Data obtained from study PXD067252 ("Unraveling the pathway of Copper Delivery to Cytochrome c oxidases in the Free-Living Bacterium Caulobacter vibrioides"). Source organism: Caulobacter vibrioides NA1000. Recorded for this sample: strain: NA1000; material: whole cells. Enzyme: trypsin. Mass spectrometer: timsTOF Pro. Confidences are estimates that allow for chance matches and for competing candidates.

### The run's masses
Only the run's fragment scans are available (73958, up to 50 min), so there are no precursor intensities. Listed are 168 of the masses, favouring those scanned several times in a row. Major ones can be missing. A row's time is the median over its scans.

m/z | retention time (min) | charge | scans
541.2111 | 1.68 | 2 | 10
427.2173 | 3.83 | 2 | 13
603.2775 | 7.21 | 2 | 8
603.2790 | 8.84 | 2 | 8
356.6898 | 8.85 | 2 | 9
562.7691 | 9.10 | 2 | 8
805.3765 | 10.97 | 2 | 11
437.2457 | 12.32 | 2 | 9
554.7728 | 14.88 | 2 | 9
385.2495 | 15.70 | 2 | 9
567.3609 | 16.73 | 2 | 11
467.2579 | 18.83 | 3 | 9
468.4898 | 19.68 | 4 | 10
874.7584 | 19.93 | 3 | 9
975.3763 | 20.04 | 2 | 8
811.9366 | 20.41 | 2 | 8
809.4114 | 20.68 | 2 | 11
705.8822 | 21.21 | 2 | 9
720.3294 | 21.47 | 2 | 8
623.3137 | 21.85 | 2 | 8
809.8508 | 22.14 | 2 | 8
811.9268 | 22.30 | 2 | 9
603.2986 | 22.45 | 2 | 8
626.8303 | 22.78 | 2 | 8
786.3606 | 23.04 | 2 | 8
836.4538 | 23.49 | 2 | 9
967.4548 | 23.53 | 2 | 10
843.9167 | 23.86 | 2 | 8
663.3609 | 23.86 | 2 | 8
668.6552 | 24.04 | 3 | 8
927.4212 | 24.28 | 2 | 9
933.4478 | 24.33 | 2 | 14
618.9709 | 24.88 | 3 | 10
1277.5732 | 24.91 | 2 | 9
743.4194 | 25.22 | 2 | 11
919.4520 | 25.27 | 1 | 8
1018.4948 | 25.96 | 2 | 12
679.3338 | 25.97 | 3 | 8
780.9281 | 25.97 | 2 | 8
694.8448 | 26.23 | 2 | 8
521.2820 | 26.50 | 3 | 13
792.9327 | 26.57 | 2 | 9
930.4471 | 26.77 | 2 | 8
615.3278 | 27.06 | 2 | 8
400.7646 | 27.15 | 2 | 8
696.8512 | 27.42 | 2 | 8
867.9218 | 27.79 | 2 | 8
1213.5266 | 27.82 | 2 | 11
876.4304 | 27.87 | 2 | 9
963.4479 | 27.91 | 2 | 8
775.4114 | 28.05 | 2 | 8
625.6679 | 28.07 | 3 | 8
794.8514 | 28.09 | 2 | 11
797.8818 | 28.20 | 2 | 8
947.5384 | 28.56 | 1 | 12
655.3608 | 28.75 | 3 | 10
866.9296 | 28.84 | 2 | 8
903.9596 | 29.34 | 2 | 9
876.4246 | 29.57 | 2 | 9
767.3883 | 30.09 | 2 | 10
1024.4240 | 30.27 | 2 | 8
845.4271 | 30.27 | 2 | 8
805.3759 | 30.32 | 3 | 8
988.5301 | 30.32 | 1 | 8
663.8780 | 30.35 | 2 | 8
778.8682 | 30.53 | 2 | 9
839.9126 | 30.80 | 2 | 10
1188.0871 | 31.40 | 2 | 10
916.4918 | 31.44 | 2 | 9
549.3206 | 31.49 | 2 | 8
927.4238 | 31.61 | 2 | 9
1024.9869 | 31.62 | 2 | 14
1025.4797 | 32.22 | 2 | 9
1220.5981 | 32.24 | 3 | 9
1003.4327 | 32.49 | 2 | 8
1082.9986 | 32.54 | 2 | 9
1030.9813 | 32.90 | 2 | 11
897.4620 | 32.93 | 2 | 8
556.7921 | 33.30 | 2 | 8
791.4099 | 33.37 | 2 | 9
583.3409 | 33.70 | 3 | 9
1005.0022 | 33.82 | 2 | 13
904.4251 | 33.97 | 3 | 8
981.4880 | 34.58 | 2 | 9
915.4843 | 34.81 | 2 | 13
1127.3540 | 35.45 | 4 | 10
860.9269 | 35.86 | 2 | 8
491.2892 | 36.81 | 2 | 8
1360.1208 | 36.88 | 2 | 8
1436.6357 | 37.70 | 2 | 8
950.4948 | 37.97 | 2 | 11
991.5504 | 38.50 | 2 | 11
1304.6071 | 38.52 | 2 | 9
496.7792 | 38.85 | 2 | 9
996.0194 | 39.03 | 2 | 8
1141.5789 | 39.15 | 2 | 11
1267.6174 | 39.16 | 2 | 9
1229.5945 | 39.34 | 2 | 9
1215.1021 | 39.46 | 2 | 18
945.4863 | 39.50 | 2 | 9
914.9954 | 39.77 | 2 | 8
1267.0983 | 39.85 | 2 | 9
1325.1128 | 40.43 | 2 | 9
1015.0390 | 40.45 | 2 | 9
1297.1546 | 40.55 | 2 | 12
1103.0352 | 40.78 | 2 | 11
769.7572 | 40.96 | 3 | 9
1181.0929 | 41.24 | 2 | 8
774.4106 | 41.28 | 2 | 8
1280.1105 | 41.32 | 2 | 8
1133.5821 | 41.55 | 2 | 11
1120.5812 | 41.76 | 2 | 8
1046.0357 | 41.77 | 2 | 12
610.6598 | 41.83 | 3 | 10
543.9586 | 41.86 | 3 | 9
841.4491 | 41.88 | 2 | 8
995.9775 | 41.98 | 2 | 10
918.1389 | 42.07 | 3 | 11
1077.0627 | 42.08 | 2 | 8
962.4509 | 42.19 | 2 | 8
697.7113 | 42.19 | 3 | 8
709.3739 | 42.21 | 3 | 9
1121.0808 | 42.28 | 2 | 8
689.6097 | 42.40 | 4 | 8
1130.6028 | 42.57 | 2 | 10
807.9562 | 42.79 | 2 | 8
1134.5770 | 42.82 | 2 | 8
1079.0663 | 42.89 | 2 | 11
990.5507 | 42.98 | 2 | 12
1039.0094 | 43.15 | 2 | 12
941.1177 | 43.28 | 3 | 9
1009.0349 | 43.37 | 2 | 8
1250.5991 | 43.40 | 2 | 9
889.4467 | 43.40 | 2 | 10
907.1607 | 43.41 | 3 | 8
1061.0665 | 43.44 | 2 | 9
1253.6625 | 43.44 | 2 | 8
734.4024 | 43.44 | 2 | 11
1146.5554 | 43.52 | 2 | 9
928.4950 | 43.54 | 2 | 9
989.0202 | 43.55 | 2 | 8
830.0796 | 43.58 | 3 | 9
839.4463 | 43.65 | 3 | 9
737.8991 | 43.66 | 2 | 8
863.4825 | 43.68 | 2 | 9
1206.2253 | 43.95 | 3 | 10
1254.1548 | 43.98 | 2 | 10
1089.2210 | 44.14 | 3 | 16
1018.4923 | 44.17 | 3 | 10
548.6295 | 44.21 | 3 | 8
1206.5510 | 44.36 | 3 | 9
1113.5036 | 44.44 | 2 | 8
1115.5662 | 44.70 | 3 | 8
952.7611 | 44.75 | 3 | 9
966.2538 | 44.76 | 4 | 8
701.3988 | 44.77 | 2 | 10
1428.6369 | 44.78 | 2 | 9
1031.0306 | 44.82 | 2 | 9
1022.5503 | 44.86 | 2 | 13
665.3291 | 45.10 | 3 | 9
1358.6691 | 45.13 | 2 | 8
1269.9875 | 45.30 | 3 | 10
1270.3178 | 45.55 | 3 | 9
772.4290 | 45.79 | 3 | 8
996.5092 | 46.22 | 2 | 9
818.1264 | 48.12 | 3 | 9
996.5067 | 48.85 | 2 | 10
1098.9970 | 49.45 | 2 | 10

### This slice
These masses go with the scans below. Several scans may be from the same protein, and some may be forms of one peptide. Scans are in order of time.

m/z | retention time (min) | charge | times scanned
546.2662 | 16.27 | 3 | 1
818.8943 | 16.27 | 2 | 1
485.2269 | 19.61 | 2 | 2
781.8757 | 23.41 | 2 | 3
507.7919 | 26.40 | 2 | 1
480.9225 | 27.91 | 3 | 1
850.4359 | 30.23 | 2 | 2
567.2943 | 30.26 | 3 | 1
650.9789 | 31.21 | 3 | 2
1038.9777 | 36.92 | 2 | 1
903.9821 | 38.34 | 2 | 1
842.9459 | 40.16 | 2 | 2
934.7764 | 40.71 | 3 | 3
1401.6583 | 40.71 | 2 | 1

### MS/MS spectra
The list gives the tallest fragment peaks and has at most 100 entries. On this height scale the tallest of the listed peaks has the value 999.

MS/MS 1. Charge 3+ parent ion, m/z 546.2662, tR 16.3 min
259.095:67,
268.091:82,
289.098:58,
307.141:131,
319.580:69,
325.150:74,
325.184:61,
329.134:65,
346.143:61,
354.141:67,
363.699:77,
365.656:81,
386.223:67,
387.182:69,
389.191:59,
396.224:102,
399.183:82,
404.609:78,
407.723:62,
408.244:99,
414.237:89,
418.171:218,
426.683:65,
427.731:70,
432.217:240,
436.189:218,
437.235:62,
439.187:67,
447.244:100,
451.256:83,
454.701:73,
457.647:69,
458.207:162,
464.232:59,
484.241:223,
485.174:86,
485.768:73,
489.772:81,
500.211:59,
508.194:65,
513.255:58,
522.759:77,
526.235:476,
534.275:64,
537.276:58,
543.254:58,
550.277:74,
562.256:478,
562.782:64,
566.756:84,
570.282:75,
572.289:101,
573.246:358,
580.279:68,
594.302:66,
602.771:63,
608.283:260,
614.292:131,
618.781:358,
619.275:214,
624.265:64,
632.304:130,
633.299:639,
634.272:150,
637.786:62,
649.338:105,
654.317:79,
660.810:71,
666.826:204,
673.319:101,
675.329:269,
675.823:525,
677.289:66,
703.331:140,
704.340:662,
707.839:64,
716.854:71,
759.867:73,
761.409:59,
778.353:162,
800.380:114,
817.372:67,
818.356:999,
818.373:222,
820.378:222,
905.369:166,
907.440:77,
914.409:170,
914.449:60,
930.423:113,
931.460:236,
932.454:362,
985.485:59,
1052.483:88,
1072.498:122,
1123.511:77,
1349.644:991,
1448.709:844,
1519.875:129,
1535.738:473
Peaks accounted for:
  307.141 y2 +C[Carbamidomethyl]K
  436.189 y3 +E
  573.246 y4 +H
  800.380 y6 +QV
  914.409 y7 +N
  526.235 y8 2+ +H
  618.781 y10 2+ +NA
  1349.644 y11 +L
  675.329 y11 2+
  1448.709 y12 +V
  1535.738 y13 +S
  418.171 y3-H2O
  759.867 y13-NH3 2+
  414.237 internal SVLN
Shortlist:
* TSVLNAHNQVHEC[Carbamidomethyl]K (99%)

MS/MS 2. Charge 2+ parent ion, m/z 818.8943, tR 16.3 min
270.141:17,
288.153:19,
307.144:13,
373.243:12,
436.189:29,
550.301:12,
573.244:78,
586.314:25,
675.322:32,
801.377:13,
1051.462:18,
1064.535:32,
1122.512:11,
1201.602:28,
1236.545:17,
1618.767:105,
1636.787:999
The same neutral mass as scan 1, at another charge and at about the same time. The peaks in common include that scan's y2, y3, y4 and y11 2+.
Peaks accounted for:
  307.144 y2 +C[Carbamidomethyl]K
  436.189 y3 +E
  573.244 y4 +H
  1051.462 y8
  1122.512 y9 +A
  1236.545 y10 +N
  675.322 y11 2+ +L
  288.153 b3 +TSV
  586.314 b6 +LNA
  1064.535 b10
  1201.602 b11 +H
  270.141 b3-H2O
  1636.787 p
Shortlist:
* TSVLNAHNQVHEC[Carbamidomethyl]K (99%)

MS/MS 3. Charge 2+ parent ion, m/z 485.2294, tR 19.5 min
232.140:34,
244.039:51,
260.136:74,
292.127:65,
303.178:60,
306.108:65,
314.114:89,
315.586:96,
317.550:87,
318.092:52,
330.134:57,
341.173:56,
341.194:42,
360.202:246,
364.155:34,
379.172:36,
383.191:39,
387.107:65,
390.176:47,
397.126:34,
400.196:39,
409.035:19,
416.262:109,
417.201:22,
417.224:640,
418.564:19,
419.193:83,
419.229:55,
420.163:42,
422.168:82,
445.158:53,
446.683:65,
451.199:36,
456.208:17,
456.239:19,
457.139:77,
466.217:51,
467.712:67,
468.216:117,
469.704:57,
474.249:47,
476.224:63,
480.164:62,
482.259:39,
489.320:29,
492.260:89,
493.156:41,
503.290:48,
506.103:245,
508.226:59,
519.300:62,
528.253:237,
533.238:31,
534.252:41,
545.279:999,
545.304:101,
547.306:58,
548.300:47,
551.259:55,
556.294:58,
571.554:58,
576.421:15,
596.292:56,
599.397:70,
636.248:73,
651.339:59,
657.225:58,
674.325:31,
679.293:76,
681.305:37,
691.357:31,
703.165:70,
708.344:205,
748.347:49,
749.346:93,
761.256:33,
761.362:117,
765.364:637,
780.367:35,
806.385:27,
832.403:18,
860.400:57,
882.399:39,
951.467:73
Peaks accounted for:
  232.140 y2 +GR
  303.178 y3 +A
  360.202 y4 +G
  417.224 y5 +G
  545.279 y6 +Q
  708.344 y7 +Y
  765.364 y8 +G
  383.191 y8 2+
  400.196 y5-NH3
  528.253 y6-NH3
  748.347 y8-NH3
  476.224 p-H2O 2+
  292.127 internal YQ
Shortlist:
* GFGYQGGAGR (99%)

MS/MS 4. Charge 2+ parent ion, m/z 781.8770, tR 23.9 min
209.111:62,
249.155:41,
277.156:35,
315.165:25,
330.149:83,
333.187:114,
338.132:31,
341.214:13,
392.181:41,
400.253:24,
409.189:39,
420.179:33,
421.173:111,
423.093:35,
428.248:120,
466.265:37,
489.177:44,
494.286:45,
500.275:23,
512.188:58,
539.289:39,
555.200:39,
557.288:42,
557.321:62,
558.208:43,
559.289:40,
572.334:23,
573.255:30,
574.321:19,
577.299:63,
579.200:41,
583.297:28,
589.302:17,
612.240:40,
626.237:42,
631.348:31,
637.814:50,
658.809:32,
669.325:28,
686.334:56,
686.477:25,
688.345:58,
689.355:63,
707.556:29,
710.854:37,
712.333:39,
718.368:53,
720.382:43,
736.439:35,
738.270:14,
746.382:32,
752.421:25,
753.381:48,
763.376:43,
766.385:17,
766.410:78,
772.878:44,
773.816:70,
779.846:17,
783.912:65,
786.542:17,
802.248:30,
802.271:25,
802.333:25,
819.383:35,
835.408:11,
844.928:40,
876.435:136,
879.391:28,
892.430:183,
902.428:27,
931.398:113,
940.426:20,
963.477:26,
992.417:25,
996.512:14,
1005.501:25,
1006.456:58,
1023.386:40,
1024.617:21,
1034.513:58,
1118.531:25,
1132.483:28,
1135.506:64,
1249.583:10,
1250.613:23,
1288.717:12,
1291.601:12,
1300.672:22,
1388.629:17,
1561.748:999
Peaks accounted for: no ion series assigned
Shortlist: unassigned
Seems to contain ions of: ADKLEEMNGQISAR, 2+, precursor 781.38. Ions: b3 315.165, y3 333.187, b4 428.248, y6 631.348, b6 686.334, y8 876.435

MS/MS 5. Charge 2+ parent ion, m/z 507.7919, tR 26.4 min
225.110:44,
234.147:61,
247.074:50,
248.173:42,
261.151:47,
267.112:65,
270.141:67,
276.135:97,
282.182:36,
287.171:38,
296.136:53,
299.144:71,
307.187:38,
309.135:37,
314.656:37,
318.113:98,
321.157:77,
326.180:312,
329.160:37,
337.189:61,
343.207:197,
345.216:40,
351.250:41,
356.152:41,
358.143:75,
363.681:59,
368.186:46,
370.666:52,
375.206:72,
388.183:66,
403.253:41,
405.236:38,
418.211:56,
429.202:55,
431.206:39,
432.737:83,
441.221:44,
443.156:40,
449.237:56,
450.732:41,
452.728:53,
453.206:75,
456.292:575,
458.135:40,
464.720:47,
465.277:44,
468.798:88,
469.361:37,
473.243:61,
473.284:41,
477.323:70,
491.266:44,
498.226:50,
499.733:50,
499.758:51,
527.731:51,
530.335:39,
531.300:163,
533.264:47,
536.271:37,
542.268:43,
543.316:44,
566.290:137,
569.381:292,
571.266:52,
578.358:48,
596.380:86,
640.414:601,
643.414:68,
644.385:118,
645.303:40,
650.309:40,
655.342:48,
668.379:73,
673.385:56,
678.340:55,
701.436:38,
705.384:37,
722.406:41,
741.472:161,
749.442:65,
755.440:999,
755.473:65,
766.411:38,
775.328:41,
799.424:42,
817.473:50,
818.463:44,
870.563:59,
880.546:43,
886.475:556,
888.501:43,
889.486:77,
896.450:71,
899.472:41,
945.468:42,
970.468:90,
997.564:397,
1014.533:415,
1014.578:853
Peaks accounted for:
  343.207 y3 +PAR
  456.292 y4 +L
  569.381 y5 +L
  640.414 y6 +A
  755.440 y7 +D
  886.475 y8 +M
  326.180 y3-NH3
  358.143 b3-NH3
  542.268 b5-NH3
  655.342 b6-NH3
  1014.578 p
  282.182 internal LPA
  318.113 internal MDA
Shortlist:
* KMDALLPAR (99%)

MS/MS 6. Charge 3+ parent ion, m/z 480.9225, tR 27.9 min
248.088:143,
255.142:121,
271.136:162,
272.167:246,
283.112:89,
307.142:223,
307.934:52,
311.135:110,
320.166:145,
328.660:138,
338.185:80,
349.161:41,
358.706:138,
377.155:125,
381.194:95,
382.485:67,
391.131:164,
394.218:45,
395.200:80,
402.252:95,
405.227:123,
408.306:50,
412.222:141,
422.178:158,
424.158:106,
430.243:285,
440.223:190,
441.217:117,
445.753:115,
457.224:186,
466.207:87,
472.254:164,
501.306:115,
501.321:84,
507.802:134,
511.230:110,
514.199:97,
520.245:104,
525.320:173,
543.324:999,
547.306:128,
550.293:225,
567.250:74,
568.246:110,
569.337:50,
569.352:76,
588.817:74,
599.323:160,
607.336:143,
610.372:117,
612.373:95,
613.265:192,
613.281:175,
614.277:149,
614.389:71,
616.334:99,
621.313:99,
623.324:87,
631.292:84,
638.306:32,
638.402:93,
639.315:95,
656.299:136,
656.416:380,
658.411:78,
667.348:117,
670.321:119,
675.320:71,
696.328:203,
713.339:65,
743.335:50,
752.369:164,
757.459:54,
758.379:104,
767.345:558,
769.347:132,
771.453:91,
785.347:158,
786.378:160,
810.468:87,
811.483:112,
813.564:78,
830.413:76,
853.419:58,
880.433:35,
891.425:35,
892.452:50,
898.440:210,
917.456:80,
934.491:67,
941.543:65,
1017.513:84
Peaks accounted for:
  272.167 y2 +PR
  430.243 y4 +SA
  543.324 y5 +L
  656.416 y6 +I
  757.459 y7 +T
  547.306 y10 2+ +HQA
  613.265 b5
  307.142 b5 2+
  785.347 b7 +AT
  898.440 b8 +I
  255.142 y2-NH3
  525.320 y5-H2O
  638.402 y6-H2O
  810.468 y8-H2O
  811.483 y8-NH3
  767.345 b7-H2O
  880.433 b8-H2O
  441.217 b8-NH3 2+
  320.166 a3
  466.207 internal EHQA
Shortlist:
* AFEHQATILSAPR (99%)

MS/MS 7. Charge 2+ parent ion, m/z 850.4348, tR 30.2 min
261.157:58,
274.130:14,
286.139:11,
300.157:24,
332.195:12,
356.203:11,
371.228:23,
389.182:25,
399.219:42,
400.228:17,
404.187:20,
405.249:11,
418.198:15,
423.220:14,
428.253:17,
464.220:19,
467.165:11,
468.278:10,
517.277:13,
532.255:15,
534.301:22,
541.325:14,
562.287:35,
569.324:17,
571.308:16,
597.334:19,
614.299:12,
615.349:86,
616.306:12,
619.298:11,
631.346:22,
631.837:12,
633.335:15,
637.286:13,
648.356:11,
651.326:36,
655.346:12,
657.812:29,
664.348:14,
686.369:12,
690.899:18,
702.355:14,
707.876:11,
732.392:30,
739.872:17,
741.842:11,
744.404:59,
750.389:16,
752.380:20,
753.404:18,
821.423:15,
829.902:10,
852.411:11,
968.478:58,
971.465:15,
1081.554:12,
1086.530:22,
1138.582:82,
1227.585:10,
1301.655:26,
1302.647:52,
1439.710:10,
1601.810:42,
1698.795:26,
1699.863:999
Peaks accounted for:
  261.157 y3 +GGK
  332.195 y4 +A
  615.349 y7 +PSV
  968.478 y10 +SEH
  1081.554 y11 +L
  1138.582 y12 +G
  1301.655 y13 +Y
  651.326 y13 2+
  707.876 y14 2+ +L
  286.139 b3 +VGE
  399.219 b4 +L
  562.287 b5 +Y
  619.298 b6 +G
  732.392 b7 +L
  1439.710 b14
  597.334 y7-H2O
  739.872 b15-H2O 2+
  371.228 a4
  1699.863 p
  300.157 internal GEL
Shortlist:
* VGELYGLSEHPSVAGGK (99%)

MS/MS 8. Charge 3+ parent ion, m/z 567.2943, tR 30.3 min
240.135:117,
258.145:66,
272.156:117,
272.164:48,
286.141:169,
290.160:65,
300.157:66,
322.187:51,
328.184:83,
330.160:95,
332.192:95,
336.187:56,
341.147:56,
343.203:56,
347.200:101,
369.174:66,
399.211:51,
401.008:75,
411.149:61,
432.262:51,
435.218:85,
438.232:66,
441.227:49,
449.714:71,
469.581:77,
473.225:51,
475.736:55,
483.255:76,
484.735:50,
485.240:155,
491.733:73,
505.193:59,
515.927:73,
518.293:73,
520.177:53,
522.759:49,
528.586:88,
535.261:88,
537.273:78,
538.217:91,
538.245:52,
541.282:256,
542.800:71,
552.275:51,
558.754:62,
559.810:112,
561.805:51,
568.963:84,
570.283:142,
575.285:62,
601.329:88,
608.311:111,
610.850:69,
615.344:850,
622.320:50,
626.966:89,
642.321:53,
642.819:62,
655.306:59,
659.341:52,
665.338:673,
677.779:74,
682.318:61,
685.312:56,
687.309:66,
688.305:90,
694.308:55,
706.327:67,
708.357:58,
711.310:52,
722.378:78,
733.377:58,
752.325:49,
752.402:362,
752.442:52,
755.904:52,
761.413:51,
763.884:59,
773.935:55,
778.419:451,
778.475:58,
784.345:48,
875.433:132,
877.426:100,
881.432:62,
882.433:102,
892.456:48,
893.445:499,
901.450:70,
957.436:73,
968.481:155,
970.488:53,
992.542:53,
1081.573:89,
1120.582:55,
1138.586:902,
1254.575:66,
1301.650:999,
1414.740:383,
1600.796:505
Same neutral mass as scan 7, in a different charge state and at about the same time. The peaks in common include that scan's b3, y4, y7, y10, y11, y12 and y13.
Peaks accounted for:
  332.192 y4
  518.293 y6 +SV
  615.344 y7 +P
  752.402 y8 +H
  881.432 y9 +E
  441.227 y9 2+
  968.481 y10 +S
  484.735 y10 2+
  1081.573 y11 +L
  541.282 y11 2+
  1138.586 y12 +G
  1301.650 y13 +Y
  1414.740 y14 +L
  1600.796 y16 +GE
  286.141 b3 +VGE
  475.736 y10-H2O 2+
  1120.582 y12-H2O
  642.321 y13-H2O 2+
  642.819 y13-NH3 2+
  763.884 y15-NH3 2+
  258.145 a3
  300.157 internal GEL
Shortlist:
* VGELYGLSEHPSVAGGK (99%)

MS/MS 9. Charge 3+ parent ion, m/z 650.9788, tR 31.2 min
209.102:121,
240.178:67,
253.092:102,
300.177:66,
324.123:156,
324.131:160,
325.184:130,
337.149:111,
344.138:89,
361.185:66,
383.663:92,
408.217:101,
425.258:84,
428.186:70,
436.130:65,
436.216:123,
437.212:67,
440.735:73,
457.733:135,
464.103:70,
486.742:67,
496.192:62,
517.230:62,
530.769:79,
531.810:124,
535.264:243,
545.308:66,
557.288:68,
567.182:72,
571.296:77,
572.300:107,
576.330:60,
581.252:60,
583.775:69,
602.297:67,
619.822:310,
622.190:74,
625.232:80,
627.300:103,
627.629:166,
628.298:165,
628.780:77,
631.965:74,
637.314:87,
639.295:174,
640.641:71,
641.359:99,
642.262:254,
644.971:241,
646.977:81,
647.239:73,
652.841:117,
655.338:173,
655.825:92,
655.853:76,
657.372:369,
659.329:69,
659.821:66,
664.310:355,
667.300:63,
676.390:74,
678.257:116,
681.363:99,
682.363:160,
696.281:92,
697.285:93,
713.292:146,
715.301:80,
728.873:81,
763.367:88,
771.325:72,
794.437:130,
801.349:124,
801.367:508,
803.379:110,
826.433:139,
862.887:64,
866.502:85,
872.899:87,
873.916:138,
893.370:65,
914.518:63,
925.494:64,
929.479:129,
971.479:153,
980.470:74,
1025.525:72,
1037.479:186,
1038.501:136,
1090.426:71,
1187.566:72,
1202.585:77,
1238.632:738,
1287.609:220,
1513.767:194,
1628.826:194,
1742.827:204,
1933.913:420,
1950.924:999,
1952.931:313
Peaks accounted for:
  535.264 y5
  664.310 y6 +E
  801.367 y7 +H
  457.733 y8 2+ +I
  971.479 y9 +G
  571.296 y11 2+ +GL
  1238.632 y12 +P
  619.822 y12 2+
  655.338 y13 2+ +A
  728.873 y14 2+ +F
  1513.767 y15 +G
  1742.827 y17 +DN
  627.300 y18 3+ +H
  209.102 b2 +AH
  324.131 b3 +D
  642.262 b6 +NGF
  713.292 b7 +A
  980.470 b10 +PGL
  1037.479 b11 +G
  1287.609 b13 +IH
  625.232 b6-NH3
  696.281 b7-NH3
  644.971 p-H2O 3+
  1950.924 p
  437.212 internal GIHE
  627.629 y18 3+ iso1
Shortlist:
* AHDNGFAPGLGIHEMGTAR (99%)

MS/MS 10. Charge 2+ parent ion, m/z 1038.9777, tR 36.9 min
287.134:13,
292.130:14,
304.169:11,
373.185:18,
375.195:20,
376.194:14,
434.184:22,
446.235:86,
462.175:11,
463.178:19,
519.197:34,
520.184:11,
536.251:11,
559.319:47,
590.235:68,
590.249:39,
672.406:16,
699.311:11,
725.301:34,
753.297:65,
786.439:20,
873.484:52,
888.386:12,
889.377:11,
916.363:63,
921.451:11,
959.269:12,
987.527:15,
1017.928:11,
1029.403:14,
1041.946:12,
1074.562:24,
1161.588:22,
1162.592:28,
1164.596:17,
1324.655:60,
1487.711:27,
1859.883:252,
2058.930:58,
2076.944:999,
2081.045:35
Peaks accounted for:
  375.195 y3 +AER
  446.235 y4 +A
  559.319 y5 +I
  672.406 y6 +L
  786.439 y8 +GG
  873.484 y9 +S
  987.527 y10 +N
  1074.562 y11 +S
  1161.588 y12 +S
  1324.655 y13 +Y
  1487.711 y14 +Y
  1859.883 y18
  462.175 b4
  519.197 b5 +G
  590.235 b6 +A
  753.297 b7 +Y
  916.363 b8 +Y
  287.134 y2-NH3
  921.451 y18-H2O 2+
  434.184 a4
  2076.944 p
  292.130 internal GAY
  373.185 internal PFGA
  536.251 internal PFGAY
  699.311 internal PFGAYY
  1162.592 y12 iso1
Shortlist:
* GC[Carbamidomethyl]PFGAYYSSNSGGLIAAER (99%)

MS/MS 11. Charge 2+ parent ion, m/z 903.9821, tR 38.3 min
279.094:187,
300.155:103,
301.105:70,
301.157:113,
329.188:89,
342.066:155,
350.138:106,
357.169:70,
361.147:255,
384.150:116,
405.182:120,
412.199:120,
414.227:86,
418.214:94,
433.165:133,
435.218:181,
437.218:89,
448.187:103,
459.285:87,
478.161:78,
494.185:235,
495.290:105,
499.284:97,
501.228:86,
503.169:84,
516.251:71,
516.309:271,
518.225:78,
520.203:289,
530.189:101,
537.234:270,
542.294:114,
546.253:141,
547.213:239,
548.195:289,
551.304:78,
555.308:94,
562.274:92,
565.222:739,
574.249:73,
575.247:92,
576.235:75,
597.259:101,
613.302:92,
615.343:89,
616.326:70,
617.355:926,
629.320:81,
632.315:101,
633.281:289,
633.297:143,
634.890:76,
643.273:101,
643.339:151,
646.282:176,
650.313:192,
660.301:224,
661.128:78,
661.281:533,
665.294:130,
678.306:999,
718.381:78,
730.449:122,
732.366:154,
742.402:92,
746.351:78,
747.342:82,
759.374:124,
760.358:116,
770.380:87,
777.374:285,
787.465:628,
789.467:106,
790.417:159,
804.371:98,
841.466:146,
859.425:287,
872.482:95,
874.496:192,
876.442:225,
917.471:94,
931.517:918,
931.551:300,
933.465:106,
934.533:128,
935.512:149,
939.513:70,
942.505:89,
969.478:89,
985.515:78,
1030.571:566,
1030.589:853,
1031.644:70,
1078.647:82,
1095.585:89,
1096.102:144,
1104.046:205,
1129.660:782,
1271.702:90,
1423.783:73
Peaks accounted for:
  516.309 y6
  617.355 y7 +T
  730.449 y8 +I
  787.465 y9 +G
  874.496 y10 +S
  931.517 y11 +G
  1030.589 y12 +V
  1129.660 y13 +V
  494.185 b4
  565.222 b5 +A
  678.306 b6 +I
  777.374 b7 +V
  876.442 b8 +V
  933.465 b9 +G
  499.284 y6-NH3
  361.147 b3-H2O
  547.213 b5-H2O
  548.195 b5-NH3
  660.301 b6-H2O
  661.281 b6-NH3
  650.313 a6
  279.094 internal YD
  300.155 internal DAI
Shortlist:
* NTYDAIVVGSGITGGIAAK (99%)

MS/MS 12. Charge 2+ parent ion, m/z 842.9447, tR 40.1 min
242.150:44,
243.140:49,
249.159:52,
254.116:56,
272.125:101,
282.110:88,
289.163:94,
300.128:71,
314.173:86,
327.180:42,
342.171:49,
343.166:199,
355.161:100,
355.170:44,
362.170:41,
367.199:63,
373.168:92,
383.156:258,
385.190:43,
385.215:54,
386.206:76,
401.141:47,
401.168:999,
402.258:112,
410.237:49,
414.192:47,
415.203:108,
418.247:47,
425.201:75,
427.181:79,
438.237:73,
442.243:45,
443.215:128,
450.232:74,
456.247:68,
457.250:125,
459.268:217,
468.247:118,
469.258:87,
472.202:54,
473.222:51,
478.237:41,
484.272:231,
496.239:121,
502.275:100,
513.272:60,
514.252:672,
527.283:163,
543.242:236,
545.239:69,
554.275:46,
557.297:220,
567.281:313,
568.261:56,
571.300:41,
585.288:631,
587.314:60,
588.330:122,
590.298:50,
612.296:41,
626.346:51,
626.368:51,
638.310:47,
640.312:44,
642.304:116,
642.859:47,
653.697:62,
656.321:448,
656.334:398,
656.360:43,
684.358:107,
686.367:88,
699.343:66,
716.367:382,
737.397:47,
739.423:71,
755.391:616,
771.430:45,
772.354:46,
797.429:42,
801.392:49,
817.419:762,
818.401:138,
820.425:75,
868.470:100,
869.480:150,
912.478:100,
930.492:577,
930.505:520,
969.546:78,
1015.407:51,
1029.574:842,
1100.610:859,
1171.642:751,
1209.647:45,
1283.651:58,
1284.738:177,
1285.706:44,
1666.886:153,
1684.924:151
Peaks accounted for:
  289.163 y3 +GGR
  459.268 y5 +GL
  716.367 y7 +EQ
  817.419 y8 +T
  930.505 y9 +L
  1029.574 y10 +V
  1100.610 y11 +A
  1171.642 y12 +A
  1284.738 y13 +I
  642.859 y13 2+
  272.125 b3 +EAA
  401.168 b4 +E
  514.252 b5 +I
  585.288 b6 +A
  656.321 b7 +A
  755.391 b8 +V
  868.470 b9 +L
  1283.651 b13
  385.215 y4-NH3
  442.243 y5-NH3
  699.343 y7-NH3
  912.478 y9-H2O
  254.116 b3-H2O
  383.156 b4-H2O
  496.239 b5-H2O
  567.281 b6-H2O
  638.310 b7-H2O
  737.397 b8-H2O
  557.297 a6
  242.150 internal AAV
  314.173 internal AEI
Shortlist:
* EAAEIAAVLTEQGLGGR (99%)

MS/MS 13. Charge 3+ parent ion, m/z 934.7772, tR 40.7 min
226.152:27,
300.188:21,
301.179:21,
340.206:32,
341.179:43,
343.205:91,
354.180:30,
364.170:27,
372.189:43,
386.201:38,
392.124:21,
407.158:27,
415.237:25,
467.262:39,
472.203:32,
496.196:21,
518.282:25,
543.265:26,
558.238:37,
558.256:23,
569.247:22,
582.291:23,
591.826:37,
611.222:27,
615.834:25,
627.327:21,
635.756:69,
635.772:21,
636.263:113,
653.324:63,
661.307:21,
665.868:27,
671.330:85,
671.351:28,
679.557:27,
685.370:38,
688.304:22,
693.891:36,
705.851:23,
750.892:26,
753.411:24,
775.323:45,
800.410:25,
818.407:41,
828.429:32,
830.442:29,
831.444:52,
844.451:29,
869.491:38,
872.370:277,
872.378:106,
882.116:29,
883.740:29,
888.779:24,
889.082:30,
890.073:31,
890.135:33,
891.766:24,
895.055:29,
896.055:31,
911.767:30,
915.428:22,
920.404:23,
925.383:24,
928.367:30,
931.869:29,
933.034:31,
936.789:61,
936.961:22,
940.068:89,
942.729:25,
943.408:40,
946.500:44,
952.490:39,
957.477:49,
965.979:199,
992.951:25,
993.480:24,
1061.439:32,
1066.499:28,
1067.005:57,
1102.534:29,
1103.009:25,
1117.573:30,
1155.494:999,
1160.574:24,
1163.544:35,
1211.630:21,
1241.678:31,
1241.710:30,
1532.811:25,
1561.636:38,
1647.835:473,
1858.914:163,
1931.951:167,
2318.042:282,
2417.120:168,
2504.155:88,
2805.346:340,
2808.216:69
Peaks accounted for:
  343.205 y3 +PAR
  775.323 y7
  872.378 y8 +P
  943.408 y9 +A
  472.203 y9 2+
  1155.494 y11 +PD
  635.756 y12 2+ +D
  1561.636 y15 +SGF
  992.951 y19 2+
  1066.499 y20 2+ +F
  2318.042 y22 +DA
  2417.120 y23 +V
  2504.155 y24 +S
  386.201 b5
  671.330 b8 +VDA
  818.407 b9 +F
  946.500 b10 +K
  1241.678 b13 +PVV
  1532.811 b16 +SGF
  1647.835 b17 +D
  965.979 b20 2+ +PDA
  925.383 y9-H2O
  569.247 y11-H2O 2+
  920.404 y18-NH3 2+
  467.262 b6-H2O
  582.291 b7-H2O
  653.324 b8-H2O
  957.477 b20-NH3 2+
  226.152 internal KP
  407.158 internal SGFD
  1067.005 y20 2+ iso1
Shortlist:
* AGGLSVDAFKPVVSGFDPDAPDDSDPAR (90%)

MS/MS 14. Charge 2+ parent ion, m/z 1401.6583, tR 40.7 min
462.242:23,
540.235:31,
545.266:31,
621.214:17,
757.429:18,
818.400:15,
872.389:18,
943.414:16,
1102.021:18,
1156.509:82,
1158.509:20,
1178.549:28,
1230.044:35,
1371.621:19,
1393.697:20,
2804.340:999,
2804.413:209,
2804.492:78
The same neutral mass as scan 13, in a different charge state and at about the same time. Shared peaks include that scan's b9, y8 and y9.
Peaks accounted for:
  545.266 y5
  872.389 y8 +PDD
  943.414 y9 +A
  1102.021 y21 2+
  818.400 b9
Shortlist:
* AGGLSVDAFKPVVSGFDPDAPDDSDPAR (60%)

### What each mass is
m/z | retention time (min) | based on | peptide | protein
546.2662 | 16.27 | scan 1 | TSVLNAHNQVHEC[Carbamidomethyl]K | BetA-family choline dehydrogenase (A0A0H3C822)
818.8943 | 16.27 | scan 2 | TSVLNAHNQVHEC[Carbamidomethyl]K | BetA-family choline dehydrogenase (A0A0H3C822)
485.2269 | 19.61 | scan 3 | GFGYQGGAGR | BetA-family choline dehydrogenase (A0A0H3C822)
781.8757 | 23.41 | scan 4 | no label | -
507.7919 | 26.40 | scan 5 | KMDALLPAR | ATP-dependent helicase hrpB (A0A0H3C8Z1)
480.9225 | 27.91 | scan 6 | AFEHQATILSAPR | bioD
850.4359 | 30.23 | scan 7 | VGELYGLSEHPSVAGGK | ATP-dependent helicase hrpB (A0A0H3C8Z1)
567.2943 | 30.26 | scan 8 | VGELYGLSEHPSVAGGK | ATP-dependent helicase hrpB (A0A0H3C8Z1)
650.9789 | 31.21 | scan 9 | AHDNGFAPGLGIHEMGTAR | BetA-family choline dehydrogenase (A0A0H3C822)
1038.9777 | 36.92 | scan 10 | GC[Carbamidomethyl]PFGAYYSSNSGGLIAAER | BetA-family choline dehydrogenase (A0A0H3C822)
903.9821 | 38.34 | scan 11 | NTYDAIVVGSGITGGIAAK | BetA-family choline dehydrogenase (A0A0H3C822)
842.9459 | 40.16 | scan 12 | EAAEIAAVLTEQGLGGR | ATP-dependent helicase hrpB (A0A0H3C8Z1)
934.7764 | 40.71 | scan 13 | AGGLSVDAFKPVVSGFDPDAPDDSDPAR | bioD
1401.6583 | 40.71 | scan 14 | AGGLSVDAFKPVVSGFDPDAPDDSDPAR (uncertain) | bioD, if the peptide is right

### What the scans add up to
- Scans 1, 2, 3, 9, 10 and 11: 5 peptides of BetA-family choline dehydrogenase (CCNA_01706, A0A0H3C822). These scans cover residues 12-30, 244-263, 394-403, 499-517 and 524-537 of its 579 residues.
- Scans 5, 7, 8 and 12: 3 peptides of ATP-dependent helicase hrpB (CCNA_01243, A0A0H3C8Z1). These scans cover residues 446-462, 711-719 and 744-760 of its 823 residues.
- Scans 6 and 13: 2 peptides of ATP-dependent dethiobiotin synthetase BioD (bioD, B8GVE1). These scans cover residues 28-55 and 192-204 of its 219 residues. Scan 14 may belong here too.